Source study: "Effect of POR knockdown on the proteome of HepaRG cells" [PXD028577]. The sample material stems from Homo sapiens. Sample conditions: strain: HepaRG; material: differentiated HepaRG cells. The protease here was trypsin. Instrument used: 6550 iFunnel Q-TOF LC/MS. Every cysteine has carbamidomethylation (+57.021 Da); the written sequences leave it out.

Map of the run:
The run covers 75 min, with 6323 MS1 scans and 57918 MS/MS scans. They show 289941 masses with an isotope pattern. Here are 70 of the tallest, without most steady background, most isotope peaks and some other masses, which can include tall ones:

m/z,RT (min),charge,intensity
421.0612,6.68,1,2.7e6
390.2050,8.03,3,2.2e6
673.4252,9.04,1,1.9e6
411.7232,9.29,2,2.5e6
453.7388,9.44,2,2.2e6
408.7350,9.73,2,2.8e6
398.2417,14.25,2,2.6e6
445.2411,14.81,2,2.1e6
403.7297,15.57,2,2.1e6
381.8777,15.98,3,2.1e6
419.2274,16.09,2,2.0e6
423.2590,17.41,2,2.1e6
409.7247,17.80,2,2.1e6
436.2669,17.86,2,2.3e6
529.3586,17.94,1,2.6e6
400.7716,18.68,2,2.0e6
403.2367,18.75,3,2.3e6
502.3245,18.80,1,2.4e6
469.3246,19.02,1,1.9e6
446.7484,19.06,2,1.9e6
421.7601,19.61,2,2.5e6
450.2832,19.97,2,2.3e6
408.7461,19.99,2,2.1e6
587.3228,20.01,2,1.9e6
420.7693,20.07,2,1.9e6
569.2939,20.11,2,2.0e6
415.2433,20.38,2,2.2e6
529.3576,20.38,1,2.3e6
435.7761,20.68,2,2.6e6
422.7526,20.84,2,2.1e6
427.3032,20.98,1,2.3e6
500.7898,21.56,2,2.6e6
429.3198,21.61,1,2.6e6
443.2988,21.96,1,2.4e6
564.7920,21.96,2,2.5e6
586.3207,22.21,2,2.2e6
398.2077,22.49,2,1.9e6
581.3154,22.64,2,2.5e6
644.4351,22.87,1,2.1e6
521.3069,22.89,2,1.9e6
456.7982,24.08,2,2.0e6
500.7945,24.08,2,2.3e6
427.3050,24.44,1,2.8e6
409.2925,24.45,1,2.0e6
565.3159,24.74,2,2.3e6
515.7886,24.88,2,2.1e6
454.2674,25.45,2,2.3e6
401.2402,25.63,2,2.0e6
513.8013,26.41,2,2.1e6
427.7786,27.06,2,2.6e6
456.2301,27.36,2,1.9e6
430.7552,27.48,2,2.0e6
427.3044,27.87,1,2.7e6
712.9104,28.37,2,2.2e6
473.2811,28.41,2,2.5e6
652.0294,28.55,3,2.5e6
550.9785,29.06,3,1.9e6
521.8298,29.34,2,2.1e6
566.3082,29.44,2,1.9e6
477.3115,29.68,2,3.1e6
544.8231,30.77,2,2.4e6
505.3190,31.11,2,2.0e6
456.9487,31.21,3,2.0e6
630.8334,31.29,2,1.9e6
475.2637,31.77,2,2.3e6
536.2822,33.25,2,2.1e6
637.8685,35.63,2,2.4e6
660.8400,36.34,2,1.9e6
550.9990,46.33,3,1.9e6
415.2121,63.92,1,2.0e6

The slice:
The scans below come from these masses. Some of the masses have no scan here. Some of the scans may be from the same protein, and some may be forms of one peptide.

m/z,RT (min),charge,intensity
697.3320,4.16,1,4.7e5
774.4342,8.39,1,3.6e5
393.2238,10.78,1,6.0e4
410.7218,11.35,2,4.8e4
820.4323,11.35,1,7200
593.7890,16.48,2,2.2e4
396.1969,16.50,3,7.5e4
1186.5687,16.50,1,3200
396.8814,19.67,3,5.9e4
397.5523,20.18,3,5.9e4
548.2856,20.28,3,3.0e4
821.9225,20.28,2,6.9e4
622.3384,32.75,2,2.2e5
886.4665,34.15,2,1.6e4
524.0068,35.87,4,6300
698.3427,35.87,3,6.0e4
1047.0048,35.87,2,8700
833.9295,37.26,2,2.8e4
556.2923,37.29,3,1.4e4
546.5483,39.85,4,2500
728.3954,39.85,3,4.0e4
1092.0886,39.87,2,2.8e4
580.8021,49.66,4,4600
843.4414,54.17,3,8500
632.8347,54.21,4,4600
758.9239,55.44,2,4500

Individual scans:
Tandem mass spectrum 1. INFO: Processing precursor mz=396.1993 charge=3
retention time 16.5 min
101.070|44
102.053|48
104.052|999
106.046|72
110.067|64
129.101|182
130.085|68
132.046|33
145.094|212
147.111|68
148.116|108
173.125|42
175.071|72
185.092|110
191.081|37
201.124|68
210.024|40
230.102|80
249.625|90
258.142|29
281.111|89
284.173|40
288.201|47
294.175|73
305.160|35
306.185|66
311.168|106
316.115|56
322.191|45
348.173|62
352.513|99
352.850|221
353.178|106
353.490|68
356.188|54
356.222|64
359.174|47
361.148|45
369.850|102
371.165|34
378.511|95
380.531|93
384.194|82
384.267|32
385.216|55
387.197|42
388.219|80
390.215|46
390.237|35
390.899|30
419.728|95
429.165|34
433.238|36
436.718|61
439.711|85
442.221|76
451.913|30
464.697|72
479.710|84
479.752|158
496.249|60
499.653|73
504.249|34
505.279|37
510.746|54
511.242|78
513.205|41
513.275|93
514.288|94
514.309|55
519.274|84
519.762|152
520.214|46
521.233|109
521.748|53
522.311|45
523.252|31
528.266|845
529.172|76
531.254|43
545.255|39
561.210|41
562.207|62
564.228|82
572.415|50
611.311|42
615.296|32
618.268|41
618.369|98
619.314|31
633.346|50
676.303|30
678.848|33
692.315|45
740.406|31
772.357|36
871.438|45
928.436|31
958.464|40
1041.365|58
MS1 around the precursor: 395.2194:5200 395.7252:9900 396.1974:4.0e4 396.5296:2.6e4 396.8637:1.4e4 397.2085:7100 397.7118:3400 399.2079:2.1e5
Assigned peaks: y1 = 147.111, y2 = 284.173, y3 = 385.216, y4 = 513.275, y6 = 740.406, y7 = 871.438, y8 = 958.464, y8^2+ = 479.752, y9^2+ = 528.266, y9^3+ = 352.513, b5 = 561.210, y1-H2O = 129.101, y1-NH3 = 130.085, y4-NH3 = 496.249, y9-NH3^2+ = 519.762, b4-H2O = 429.165, int. NIQ = 356.188, int. MNI = 359.174, imm Q = 101.070, imm M = 104.052
Top candidate: MPSMNIQTHK - 90%
From: Neuroblast differentiation-associated protein AHNAK (AHNAK, Q09666)

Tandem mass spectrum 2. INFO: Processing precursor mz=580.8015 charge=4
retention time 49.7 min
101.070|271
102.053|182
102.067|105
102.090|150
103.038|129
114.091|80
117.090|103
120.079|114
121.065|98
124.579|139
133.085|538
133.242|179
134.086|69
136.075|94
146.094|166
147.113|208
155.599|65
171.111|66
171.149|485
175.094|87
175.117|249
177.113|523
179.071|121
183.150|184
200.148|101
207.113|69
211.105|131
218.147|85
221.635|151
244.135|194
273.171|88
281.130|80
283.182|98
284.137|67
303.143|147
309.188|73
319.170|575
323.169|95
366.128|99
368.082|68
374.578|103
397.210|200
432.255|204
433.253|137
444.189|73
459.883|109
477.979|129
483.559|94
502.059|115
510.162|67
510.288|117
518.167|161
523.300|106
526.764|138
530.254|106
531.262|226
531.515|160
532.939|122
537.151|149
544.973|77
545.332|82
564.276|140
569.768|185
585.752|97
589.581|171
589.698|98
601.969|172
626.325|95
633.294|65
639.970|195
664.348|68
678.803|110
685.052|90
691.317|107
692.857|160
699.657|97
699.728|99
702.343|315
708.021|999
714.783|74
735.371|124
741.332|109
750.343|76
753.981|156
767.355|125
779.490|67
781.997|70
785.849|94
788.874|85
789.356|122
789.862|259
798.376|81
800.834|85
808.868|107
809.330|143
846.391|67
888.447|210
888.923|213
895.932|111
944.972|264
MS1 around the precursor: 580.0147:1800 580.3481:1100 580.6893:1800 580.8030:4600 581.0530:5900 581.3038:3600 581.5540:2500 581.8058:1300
Assigned peaks: y1 = 175.117, y3 = 319.170, y4 = 432.255, y5 = 545.332, y5^2+ = 273.171, y9^2+ = 530.254, y13^2+ = 750.343, y10-NH3^2+ = 585.752, y12-NH3^2+ = 691.317, y13-H2O^2+ = 741.332, y14-NH3^2+ = 798.376, a2 = 171.149, imm Q = 101.070, imm E = 102.053, imm F = 120.079
Top candidate: VVPLADIITPNQFEAELLSGR + a potassium ion in place of a proton (+37.956 Da) (site open) - 40% / something unlisted - 60%
From: Pyridoxal kinase (PDXK, O00764), if the peptide is right

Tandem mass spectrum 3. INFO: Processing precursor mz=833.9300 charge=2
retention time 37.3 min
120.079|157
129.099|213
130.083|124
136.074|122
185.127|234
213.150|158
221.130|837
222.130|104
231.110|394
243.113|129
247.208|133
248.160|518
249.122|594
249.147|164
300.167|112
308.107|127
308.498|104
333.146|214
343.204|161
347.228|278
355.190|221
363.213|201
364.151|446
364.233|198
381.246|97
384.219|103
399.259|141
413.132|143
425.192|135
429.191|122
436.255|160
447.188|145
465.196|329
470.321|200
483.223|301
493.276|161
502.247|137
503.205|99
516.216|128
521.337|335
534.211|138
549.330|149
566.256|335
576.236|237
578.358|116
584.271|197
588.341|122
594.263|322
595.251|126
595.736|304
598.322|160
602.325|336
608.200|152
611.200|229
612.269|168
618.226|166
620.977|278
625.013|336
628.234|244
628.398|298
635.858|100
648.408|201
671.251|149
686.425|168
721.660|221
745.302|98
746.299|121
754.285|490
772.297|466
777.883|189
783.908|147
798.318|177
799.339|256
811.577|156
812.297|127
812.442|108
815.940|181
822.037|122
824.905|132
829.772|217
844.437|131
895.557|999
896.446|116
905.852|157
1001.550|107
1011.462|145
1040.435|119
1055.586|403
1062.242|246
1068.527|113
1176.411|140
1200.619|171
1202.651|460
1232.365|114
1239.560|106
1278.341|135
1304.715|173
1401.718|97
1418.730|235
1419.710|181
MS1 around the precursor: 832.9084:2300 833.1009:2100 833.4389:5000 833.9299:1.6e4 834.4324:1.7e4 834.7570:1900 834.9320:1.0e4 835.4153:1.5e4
Assigned peaks: y2 = 248.160, y3 = 347.228, y6 = 628.398, y9 = 895.557, y10 = 1055.586, y11 = 1202.651, y13 = 1418.730, b2 = 249.122, b3 = 364.151, b4 = 465.196, b5 = 612.269, b6 = 772.297, b13 = 1419.710, y13-NH3 = 1401.718, b2-H2O = 231.110, b4-H2O = 447.188, b5-H2O = 594.263, b6-H2O = 754.285, a2 = 221.130, a5 = 584.271, int. PALV = 381.246, int. PLGPA = 436.255, imm F = 120.079
Top candidate: TFDTFCPLGPALVTK - 99%
From: Oxaloacetate tautomerase FAHD2A, mitochondrial (FAHD2A, Q96GK7) (or a close relative)

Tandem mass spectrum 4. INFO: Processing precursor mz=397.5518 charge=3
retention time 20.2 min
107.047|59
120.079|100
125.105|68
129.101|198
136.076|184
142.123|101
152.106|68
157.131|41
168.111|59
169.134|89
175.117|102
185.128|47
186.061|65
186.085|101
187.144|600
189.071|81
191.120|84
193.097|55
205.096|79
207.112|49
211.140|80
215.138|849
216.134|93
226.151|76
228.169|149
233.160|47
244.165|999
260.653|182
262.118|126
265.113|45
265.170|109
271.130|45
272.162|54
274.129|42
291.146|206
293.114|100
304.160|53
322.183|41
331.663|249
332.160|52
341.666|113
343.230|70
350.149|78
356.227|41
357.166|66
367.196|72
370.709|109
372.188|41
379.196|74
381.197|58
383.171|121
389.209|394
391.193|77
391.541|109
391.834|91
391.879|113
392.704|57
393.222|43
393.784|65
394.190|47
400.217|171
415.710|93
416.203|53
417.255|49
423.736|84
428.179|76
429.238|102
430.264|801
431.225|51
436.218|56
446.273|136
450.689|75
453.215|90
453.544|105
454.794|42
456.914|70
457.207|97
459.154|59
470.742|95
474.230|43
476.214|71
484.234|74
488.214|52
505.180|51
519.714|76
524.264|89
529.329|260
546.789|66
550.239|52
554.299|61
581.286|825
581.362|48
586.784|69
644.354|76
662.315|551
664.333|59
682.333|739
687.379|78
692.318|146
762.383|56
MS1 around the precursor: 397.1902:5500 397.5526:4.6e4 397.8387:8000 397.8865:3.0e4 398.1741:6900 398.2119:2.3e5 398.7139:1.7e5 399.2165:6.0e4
Assigned peaks: y2 = 244.165, y3 = 343.230, y4 = 430.264, y5 = 529.329, y5^2+ = 265.170, y6 = 644.354, b2 = 228.169, b4 = 400.217, b6 = 662.315, b6^2+ = 331.663, b7^2+ = 381.197, y1-H2O = 129.101, b2-NH3 = 211.140, b7-H2O^2+ = 372.188, b8-H2O^2+ = 415.710, b8-NH3^2+ = 416.203, parent-H2O^3+ = 391.541, parent-NH3^3+ = 391.879, imm F = 120.079
Top candidate: VKGDFDVSVPK - 99%
From: Neuroblast differentiation-associated protein AHNAK (AHNAK, Q09666)

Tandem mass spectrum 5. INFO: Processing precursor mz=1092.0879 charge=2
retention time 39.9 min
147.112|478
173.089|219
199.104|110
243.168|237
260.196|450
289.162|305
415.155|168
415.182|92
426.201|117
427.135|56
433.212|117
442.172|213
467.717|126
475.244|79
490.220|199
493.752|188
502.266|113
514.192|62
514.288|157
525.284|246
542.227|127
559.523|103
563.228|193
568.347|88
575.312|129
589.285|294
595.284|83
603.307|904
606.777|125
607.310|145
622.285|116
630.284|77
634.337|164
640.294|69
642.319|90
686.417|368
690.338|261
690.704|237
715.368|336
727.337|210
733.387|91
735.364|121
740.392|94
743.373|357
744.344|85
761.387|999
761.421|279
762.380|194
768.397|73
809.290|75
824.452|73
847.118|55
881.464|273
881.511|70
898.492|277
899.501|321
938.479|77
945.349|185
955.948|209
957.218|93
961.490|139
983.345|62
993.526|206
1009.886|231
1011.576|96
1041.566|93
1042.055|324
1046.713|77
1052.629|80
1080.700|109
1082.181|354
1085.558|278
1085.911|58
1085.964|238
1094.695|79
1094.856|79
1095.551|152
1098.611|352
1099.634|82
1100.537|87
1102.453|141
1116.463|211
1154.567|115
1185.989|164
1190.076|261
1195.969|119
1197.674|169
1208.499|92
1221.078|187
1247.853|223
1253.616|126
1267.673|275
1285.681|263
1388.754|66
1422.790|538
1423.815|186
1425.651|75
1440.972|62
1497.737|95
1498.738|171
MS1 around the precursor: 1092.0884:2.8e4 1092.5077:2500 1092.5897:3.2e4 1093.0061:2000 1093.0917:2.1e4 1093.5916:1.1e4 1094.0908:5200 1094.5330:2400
Assigned peaks: y1 = 147.112, y2 = 260.196, y6 = 686.417, y8 = 898.492, y9 = 1011.576, y10 = 1098.611, y11 = 1197.674, y13 = 1422.790, y20^2+ = 1041.566, b2 = 199.104, b4 = 433.212, b5 = 490.220, b6 = 603.307, b7 = 690.338, b8 = 761.387, b11 = 1085.558, b13 = 1285.681, b15 = 1497.737, y2-NH3 = 243.168, y8-NH3 = 881.464, b8-H2O = 743.373, b12-H2O = 1154.567, b13-H2O = 1267.673, a6 = 575.312, a8 = 733.387, int. PSFGI = 502.266, b15 isotope = 1498.738
Top candidate: TPSFGISAPQVSIPDVNVNLK - 99%
From: Neuroblast differentiation-associated protein AHNAK (AHNAK, Q09666)

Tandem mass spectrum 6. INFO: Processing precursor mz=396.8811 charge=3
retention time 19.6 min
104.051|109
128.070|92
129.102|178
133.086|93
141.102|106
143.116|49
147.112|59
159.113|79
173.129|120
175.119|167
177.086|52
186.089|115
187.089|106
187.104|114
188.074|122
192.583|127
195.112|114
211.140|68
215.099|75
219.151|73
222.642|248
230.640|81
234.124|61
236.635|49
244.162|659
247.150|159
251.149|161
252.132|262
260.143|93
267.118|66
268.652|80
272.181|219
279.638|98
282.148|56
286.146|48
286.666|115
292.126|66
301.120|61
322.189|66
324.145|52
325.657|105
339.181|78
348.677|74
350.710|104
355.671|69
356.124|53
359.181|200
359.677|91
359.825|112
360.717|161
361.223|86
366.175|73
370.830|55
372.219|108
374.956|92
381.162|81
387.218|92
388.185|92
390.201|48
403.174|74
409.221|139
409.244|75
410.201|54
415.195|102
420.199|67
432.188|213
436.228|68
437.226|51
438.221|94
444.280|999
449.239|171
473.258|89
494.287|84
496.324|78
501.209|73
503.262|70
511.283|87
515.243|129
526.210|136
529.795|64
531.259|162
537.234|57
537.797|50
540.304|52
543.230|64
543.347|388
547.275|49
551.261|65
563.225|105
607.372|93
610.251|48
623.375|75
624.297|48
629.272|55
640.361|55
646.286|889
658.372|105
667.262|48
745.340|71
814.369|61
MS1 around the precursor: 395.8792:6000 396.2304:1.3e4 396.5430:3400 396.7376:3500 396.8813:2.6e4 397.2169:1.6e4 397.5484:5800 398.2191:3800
Assigned peaks: y1 = 147.112, y2 = 244.162, y4 = 444.280, y4^2+ = 222.642, y5 = 543.347, y5^2+ = 272.181, y6 = 658.372, b2 = 260.143, b4 = 432.188, b5 = 531.259, b6 = 646.286, b7 = 745.340, y1-H2O = 129.102, y6-H2O = 640.361, b8-H2O = 814.369, a5 = 503.262, imm M = 104.051
Top candidate: MKGDVDVSLPK - 98%
From: Neuroblast differentiation-associated protein AHNAK (AHNAK, Q09666)

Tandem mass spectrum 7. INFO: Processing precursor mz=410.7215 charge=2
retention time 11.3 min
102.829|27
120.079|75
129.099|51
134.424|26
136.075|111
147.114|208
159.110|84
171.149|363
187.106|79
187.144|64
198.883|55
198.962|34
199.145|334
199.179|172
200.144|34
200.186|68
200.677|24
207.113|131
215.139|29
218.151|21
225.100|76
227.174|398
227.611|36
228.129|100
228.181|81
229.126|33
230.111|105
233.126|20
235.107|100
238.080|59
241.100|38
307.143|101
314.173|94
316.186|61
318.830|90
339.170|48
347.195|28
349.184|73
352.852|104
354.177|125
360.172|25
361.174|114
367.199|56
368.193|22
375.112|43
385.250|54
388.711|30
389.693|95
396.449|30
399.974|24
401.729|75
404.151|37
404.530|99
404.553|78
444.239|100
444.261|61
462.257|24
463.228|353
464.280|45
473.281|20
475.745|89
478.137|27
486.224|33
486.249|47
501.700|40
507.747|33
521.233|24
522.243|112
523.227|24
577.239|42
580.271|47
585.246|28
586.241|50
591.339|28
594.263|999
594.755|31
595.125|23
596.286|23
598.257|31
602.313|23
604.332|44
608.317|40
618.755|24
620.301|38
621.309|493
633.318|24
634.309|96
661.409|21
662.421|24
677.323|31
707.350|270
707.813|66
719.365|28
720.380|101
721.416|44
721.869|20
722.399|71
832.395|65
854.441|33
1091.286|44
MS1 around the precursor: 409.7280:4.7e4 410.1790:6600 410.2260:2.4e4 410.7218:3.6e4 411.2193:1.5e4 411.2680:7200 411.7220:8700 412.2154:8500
Assigned peaks: y3 = 349.184, y4 = 463.228, y5 = 594.263, y6 = 707.350, y6^2+ = 354.177, b2 = 227.174, y5-NH3 = 577.239, a2 = 199.179
Top candidate: ILMNSSR - 95%
From: Elongation factor G, mitochondrial (GFM1, Q96RP9)

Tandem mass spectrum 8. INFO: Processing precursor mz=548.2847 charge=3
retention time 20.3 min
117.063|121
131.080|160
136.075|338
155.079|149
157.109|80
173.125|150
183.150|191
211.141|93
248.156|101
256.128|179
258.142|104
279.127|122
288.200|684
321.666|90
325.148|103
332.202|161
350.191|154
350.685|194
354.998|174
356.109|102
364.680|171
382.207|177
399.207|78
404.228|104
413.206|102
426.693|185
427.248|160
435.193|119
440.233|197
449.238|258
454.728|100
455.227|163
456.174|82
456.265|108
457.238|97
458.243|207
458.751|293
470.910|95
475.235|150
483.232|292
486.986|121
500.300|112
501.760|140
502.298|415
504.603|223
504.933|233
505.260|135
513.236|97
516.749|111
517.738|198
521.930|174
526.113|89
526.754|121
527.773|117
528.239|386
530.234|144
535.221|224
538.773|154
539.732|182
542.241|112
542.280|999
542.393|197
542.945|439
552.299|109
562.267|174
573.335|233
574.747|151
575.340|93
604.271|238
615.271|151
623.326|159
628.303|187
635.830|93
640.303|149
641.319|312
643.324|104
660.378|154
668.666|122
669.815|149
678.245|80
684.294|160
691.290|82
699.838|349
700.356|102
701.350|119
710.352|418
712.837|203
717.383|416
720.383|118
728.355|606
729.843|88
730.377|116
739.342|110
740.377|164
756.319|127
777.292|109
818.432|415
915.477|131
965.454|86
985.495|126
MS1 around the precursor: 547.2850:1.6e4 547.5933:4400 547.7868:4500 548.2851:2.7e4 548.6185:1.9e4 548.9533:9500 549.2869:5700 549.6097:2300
Assigned peaks: y2 = 288.200, y4 = 502.298, y5 = 573.335, y7 = 717.383, y8 = 818.432, y9 = 915.477, y9^2+ = 458.243, y10^2+ = 501.760, b2 = 211.141, b8 = 641.319, b9 = 728.355, y6-NH3 = 643.324, y7-NH3 = 700.356, y7-H2O^2+ = 350.191, y7-NH3^2+ = 350.685, y9-H2O^2+ = 449.238, y10-NH3 = 985.495, y14-H2O^2+ = 635.830, b9-H2O = 710.352, b12-H2O = 965.454, a2 = 183.150, parent-H2O^3+ = 542.280, int. ASP = 256.128, int. SAV = 258.142
Top candidate: LPSGSGAASPTGSAVDIR - 99%
From: Neuroblast differentiation-associated protein AHNAK (AHNAK, Q09666)

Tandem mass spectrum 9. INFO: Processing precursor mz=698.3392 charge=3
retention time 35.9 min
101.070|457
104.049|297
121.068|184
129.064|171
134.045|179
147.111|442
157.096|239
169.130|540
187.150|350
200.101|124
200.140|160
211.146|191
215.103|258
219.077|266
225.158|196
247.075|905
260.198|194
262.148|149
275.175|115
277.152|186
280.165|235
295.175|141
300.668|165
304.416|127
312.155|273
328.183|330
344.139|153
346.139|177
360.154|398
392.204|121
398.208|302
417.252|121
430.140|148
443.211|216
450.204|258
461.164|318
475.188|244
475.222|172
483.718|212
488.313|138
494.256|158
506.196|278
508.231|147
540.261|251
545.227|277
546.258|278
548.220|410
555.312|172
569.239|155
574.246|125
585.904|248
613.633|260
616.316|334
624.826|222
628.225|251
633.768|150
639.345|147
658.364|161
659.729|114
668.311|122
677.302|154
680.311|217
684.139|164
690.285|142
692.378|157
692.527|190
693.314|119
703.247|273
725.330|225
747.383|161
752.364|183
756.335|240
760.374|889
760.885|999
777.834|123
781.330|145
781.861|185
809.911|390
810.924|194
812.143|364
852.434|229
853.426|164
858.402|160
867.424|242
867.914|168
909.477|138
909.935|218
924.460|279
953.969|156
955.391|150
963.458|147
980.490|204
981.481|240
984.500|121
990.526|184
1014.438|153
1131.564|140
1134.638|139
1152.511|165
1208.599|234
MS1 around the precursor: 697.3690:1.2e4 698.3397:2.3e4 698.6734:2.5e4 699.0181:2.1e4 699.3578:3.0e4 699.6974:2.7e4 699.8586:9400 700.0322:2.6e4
Assigned peaks: y1 = 147.111, y2 = 260.198, y6^2+ = 398.208, y7 = 852.434, y8 = 980.490, y10 = 1208.599, y13^2+ = 760.374, y14^2+ = 809.911, y15^2+ = 867.424, y16^3+ = 616.316, y17^2+ = 981.481, b2 = 247.075, b3 = 360.154, b4 = 475.188, b5 = 574.246, b9 = 1014.438, y8-NH3 = 963.458, a2 = 219.077, a5 = 546.258, int. DVP = 312.155, int. IDV = 328.183, int. DIDV = 443.211, int. PDVEV = 540.261, imm Q = 101.070, imm M = 104.049
Top candidate: MDIDVPDVEVQGPDWHLK - 99%
From: Neuroblast differentiation-associated protein AHNAK (AHNAK, Q09666)

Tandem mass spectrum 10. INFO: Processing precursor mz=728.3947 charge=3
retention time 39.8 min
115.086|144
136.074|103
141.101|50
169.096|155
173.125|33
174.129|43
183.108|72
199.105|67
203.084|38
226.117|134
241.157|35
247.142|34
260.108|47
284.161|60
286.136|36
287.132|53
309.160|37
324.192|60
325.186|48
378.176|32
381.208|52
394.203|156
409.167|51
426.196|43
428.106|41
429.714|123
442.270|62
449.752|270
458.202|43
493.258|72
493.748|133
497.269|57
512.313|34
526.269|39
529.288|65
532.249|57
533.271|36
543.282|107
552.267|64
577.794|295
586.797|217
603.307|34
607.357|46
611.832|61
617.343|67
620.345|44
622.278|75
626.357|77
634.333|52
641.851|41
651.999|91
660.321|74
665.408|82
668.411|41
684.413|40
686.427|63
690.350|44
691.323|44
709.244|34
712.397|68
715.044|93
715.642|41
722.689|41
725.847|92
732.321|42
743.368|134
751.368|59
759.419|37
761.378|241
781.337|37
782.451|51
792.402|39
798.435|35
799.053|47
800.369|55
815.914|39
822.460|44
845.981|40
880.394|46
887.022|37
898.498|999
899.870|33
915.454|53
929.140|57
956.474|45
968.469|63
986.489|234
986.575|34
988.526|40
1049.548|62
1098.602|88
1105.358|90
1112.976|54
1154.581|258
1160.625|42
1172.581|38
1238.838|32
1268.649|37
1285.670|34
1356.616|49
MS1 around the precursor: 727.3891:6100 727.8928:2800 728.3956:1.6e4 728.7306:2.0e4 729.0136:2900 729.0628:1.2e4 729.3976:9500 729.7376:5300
The same neutral mass as scan 5, in a different charge state and at about the same time. The peaks in common include that scan's b2, b6, b7, b8, b13, y6, y8 and y10.
Assigned peaks: y6 = 686.427, y8 = 898.498, y8^2+ = 449.752, y10 = 1098.602, b2 = 199.105, b3 = 286.136, b6 = 603.307, b7 = 690.350, b8 = 761.378, b10 = 986.489, b12 = 1172.581, b13 = 1285.670, b8-H2O = 743.368, b10-H2O = 968.469, b12-H2O = 1154.581, b13-NH3 = 1268.649, int. PQV = 325.186, int. PDVN = 426.196
Top candidate: TPSFGISAPQVSIPDVNVNLK - 98%
From: Neuroblast differentiation-associated protein AHNAK (AHNAK, Q09666)

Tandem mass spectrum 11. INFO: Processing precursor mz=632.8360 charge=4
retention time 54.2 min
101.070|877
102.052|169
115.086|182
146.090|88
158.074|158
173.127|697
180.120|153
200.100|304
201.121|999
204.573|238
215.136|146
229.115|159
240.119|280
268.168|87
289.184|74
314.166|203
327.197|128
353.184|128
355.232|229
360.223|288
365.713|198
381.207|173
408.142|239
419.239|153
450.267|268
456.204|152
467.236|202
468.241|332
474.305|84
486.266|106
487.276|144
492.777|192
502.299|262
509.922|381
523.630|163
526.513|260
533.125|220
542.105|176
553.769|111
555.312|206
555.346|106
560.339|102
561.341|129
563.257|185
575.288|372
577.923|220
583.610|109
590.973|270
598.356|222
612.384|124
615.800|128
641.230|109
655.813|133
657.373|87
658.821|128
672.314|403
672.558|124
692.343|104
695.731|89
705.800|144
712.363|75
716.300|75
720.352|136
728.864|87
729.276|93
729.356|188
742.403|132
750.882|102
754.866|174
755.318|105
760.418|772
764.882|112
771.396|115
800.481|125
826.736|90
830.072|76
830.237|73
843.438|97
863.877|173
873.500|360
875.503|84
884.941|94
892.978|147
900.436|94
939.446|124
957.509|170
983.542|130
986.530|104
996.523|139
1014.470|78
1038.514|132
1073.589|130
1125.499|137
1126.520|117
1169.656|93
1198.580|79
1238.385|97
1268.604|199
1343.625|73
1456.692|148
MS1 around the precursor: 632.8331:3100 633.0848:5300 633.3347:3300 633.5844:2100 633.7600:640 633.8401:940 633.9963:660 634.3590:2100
Assigned peaks: y3 = 289.184, y4 = 360.223, y6 = 560.339, y8 = 760.418, y9 = 873.500, y13^2+ = 657.373, y17^2+ = 892.978, y18^2+ = 957.509, b2 = 201.121, b12 = 1343.625, b12^2+ = 672.314, b13 = 1456.692, b13^2+ = 728.864, b16^2+ = 884.941, y8-H2O = 742.403, y10-H2O = 983.542, y10-NH3^2+ = 492.777, b13-NH3^2+ = 720.352, a2 = 173.127, parent^3+ = 843.438, imm Q = 101.070
Top candidate: SLEGDLEDLKDQIAQLEASLAAAK - 90%
From: Lamin-B1 (LMNB1, P20700)

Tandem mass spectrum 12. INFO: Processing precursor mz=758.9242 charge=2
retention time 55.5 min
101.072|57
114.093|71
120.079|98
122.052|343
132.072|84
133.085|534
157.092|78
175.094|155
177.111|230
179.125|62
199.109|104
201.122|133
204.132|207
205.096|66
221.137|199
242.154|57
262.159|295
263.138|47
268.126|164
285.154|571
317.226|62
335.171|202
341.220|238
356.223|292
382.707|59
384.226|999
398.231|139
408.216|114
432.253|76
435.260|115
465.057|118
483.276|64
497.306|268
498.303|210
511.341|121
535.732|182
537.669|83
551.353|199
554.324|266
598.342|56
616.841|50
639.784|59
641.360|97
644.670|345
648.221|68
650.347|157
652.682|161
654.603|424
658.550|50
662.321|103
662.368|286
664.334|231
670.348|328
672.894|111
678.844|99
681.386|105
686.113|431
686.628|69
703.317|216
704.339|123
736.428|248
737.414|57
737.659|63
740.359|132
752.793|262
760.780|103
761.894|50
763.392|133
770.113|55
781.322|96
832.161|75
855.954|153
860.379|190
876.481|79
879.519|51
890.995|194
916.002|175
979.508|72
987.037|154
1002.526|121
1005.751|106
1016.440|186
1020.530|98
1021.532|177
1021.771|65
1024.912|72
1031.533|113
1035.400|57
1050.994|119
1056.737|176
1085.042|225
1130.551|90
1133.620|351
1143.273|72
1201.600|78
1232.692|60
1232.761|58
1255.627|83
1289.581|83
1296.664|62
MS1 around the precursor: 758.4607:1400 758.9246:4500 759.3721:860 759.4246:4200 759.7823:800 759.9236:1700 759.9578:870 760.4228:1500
Assigned peaks: y10 = 1133.620, y11 = 1232.692, y11^2+ = 616.841, b3 = 285.154, b4 = 384.226, b6 = 554.324, b3-NH3 = 268.126, b8-CH4SO = 736.428
Top candidate: IGNVGIVM[Oxidation]SLEQIK - 55% / something unlisted - 45%
From: WD repeat-containing protein 19 (WDR19, Q8NEZ3), if the peptide is right

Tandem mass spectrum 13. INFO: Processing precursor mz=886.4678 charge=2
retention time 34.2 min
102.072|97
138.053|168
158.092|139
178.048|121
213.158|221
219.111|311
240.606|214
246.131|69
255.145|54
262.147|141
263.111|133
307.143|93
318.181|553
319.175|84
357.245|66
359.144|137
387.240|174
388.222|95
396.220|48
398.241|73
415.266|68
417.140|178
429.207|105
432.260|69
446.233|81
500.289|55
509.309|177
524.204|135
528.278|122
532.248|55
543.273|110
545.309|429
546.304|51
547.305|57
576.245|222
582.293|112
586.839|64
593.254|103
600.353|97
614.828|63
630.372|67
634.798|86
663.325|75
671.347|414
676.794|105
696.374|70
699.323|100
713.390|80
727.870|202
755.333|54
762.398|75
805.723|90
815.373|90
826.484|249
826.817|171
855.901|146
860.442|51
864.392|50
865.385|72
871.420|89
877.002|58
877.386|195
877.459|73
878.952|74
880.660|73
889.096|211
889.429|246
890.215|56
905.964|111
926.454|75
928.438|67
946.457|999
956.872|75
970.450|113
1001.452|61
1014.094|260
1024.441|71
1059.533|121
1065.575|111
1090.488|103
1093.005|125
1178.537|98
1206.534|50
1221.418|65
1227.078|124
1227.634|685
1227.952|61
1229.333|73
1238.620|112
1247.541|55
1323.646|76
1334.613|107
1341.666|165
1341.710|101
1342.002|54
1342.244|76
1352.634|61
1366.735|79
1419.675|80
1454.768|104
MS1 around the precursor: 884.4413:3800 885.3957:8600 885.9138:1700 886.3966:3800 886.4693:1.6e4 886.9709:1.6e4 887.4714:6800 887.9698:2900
Assigned peaks: y2 = 262.147, y9 = 889.429, y10 = 946.457, y11 = 1059.533, y13 = 1227.634, y14 = 1341.666, y14^2+ = 671.347, y15 = 1454.768, y15^2+ = 727.870, b2 = 219.111, b3 = 318.181, b5 = 545.309, b7 = 713.390, b8 = 826.484, b14 = 1366.735, y1-NH3 = 158.092, y9-H2O = 871.420, y10-H2O = 928.438, y14-H2O = 1323.646, b5-NH3 = 528.278, b7-NH3 = 696.374, parent-H2O^2+ = 877.459, int. VL = 213.158, int. LNPA = 396.220
Top candidate: AFVLNPAIGPEGLSGSSR - 99%
From: Glucokinase regulatory protein (GCKR, Q14397)

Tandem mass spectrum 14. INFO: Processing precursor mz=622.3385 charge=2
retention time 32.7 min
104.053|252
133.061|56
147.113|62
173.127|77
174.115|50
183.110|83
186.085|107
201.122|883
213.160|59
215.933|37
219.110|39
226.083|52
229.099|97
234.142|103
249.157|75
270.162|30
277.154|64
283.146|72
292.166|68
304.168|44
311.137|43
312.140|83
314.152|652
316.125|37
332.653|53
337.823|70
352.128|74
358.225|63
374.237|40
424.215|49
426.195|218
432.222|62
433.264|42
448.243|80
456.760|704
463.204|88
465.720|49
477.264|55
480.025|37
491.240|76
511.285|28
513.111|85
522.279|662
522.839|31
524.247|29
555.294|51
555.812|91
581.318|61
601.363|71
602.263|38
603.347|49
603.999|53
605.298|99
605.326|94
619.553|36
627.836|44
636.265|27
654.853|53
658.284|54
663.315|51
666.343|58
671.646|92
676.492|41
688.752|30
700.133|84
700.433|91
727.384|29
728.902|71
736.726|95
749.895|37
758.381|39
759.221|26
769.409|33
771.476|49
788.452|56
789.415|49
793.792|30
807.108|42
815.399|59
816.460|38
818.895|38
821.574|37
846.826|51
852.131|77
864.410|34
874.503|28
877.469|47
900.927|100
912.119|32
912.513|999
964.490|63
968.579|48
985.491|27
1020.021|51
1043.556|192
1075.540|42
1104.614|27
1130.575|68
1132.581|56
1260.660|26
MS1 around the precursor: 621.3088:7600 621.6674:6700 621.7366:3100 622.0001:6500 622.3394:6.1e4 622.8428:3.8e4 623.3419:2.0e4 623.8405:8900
Assigned peaks: y1 = 147.113, y3 = 374.237, y5 = 601.363, y6 = 700.433, y8 = 912.513, y8^2+ = 456.760, y9 = 1043.556, y9^2+ = 522.279, y10 = 1130.575, b2 = 201.122, y8-NH3^2+ = 448.243, b2-H2O = 183.110, b3-H2O = 314.152, a2 = 173.127, a3 = 304.168, int. MP = 229.099, int. PDVN = 426.195, imm M = 104.053
Top candidate: ISMPDVNLNLK - 99%
From: Neuroblast differentiation-associated protein AHNAK (AHNAK, Q09666)

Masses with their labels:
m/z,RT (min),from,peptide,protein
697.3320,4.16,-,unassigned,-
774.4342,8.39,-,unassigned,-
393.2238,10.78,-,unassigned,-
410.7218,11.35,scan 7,ILMNSSR,GFM1
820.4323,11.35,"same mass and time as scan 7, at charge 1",ILMNSSR,GFM1
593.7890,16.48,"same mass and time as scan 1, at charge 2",MPSMNIQTHK,AHNAK
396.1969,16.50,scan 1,MPSMNIQTHK,AHNAK
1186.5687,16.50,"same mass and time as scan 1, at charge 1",MPSMNIQTHK,AHNAK
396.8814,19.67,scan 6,MKGDVDVSLPK,AHNAK
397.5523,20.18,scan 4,VKGDFDVSVPK,AHNAK
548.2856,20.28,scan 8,LPSGSGAASPTGSAVDIR,AHNAK
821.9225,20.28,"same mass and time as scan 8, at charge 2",LPSGSGAASPTGSAVDIR,AHNAK
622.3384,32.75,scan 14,ISMPDVNLNLK,AHNAK
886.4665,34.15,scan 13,AFVLNPAIGPEGLSGSSR,GCKR
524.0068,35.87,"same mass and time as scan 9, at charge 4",MDIDVPDVEVQGPDWHLK,AHNAK
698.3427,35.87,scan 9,MDIDVPDVEVQGPDWHLK,AHNAK
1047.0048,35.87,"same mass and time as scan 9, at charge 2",MDIDVPDVEVQGPDWHLK,AHNAK
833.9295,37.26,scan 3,TFDTFCPLGPALVTK,FAHD2A (or a close relative)
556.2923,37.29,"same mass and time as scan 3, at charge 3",TFDTFCPLGPALVTK,FAHD2A (or a close relative)
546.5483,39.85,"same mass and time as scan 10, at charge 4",TPSFGISAPQVSIPDVNVNLK,AHNAK
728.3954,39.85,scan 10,TPSFGISAPQVSIPDVNVNLK,AHNAK
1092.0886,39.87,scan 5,TPSFGISAPQVSIPDVNVNLK,AHNAK
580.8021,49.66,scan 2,"VVPLADIITPNQFEAELLSGR and a potassium ion in place of a proton (+37.956 Da), position not fixed by the fragments (only a guess)","PDXK, if the peptide is right"
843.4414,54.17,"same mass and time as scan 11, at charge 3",SLEGDLEDLKDQIAQLEASLAAAK,LMNB1
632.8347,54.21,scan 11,SLEGDLEDLKDQIAQLEASLAAAK,LMNB1
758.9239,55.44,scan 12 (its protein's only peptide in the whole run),IGNVGIVM[Oxidation]SLEQIK (uncertain),"WDR19, if the peptide is right (rests on one peptide)"

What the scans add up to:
- Scans 1, 4, 5, 6, 8, 9, 10 and 14: 7 peptides of Neuroblast differentiation-associated protein AHNAK (AHNAK, Q09666). These scans cover residues 208-225, 859-876, 1569-1578, 2184-2194, 4143-4153, 4863-4873 and 5184-5204 of its 5890 residues.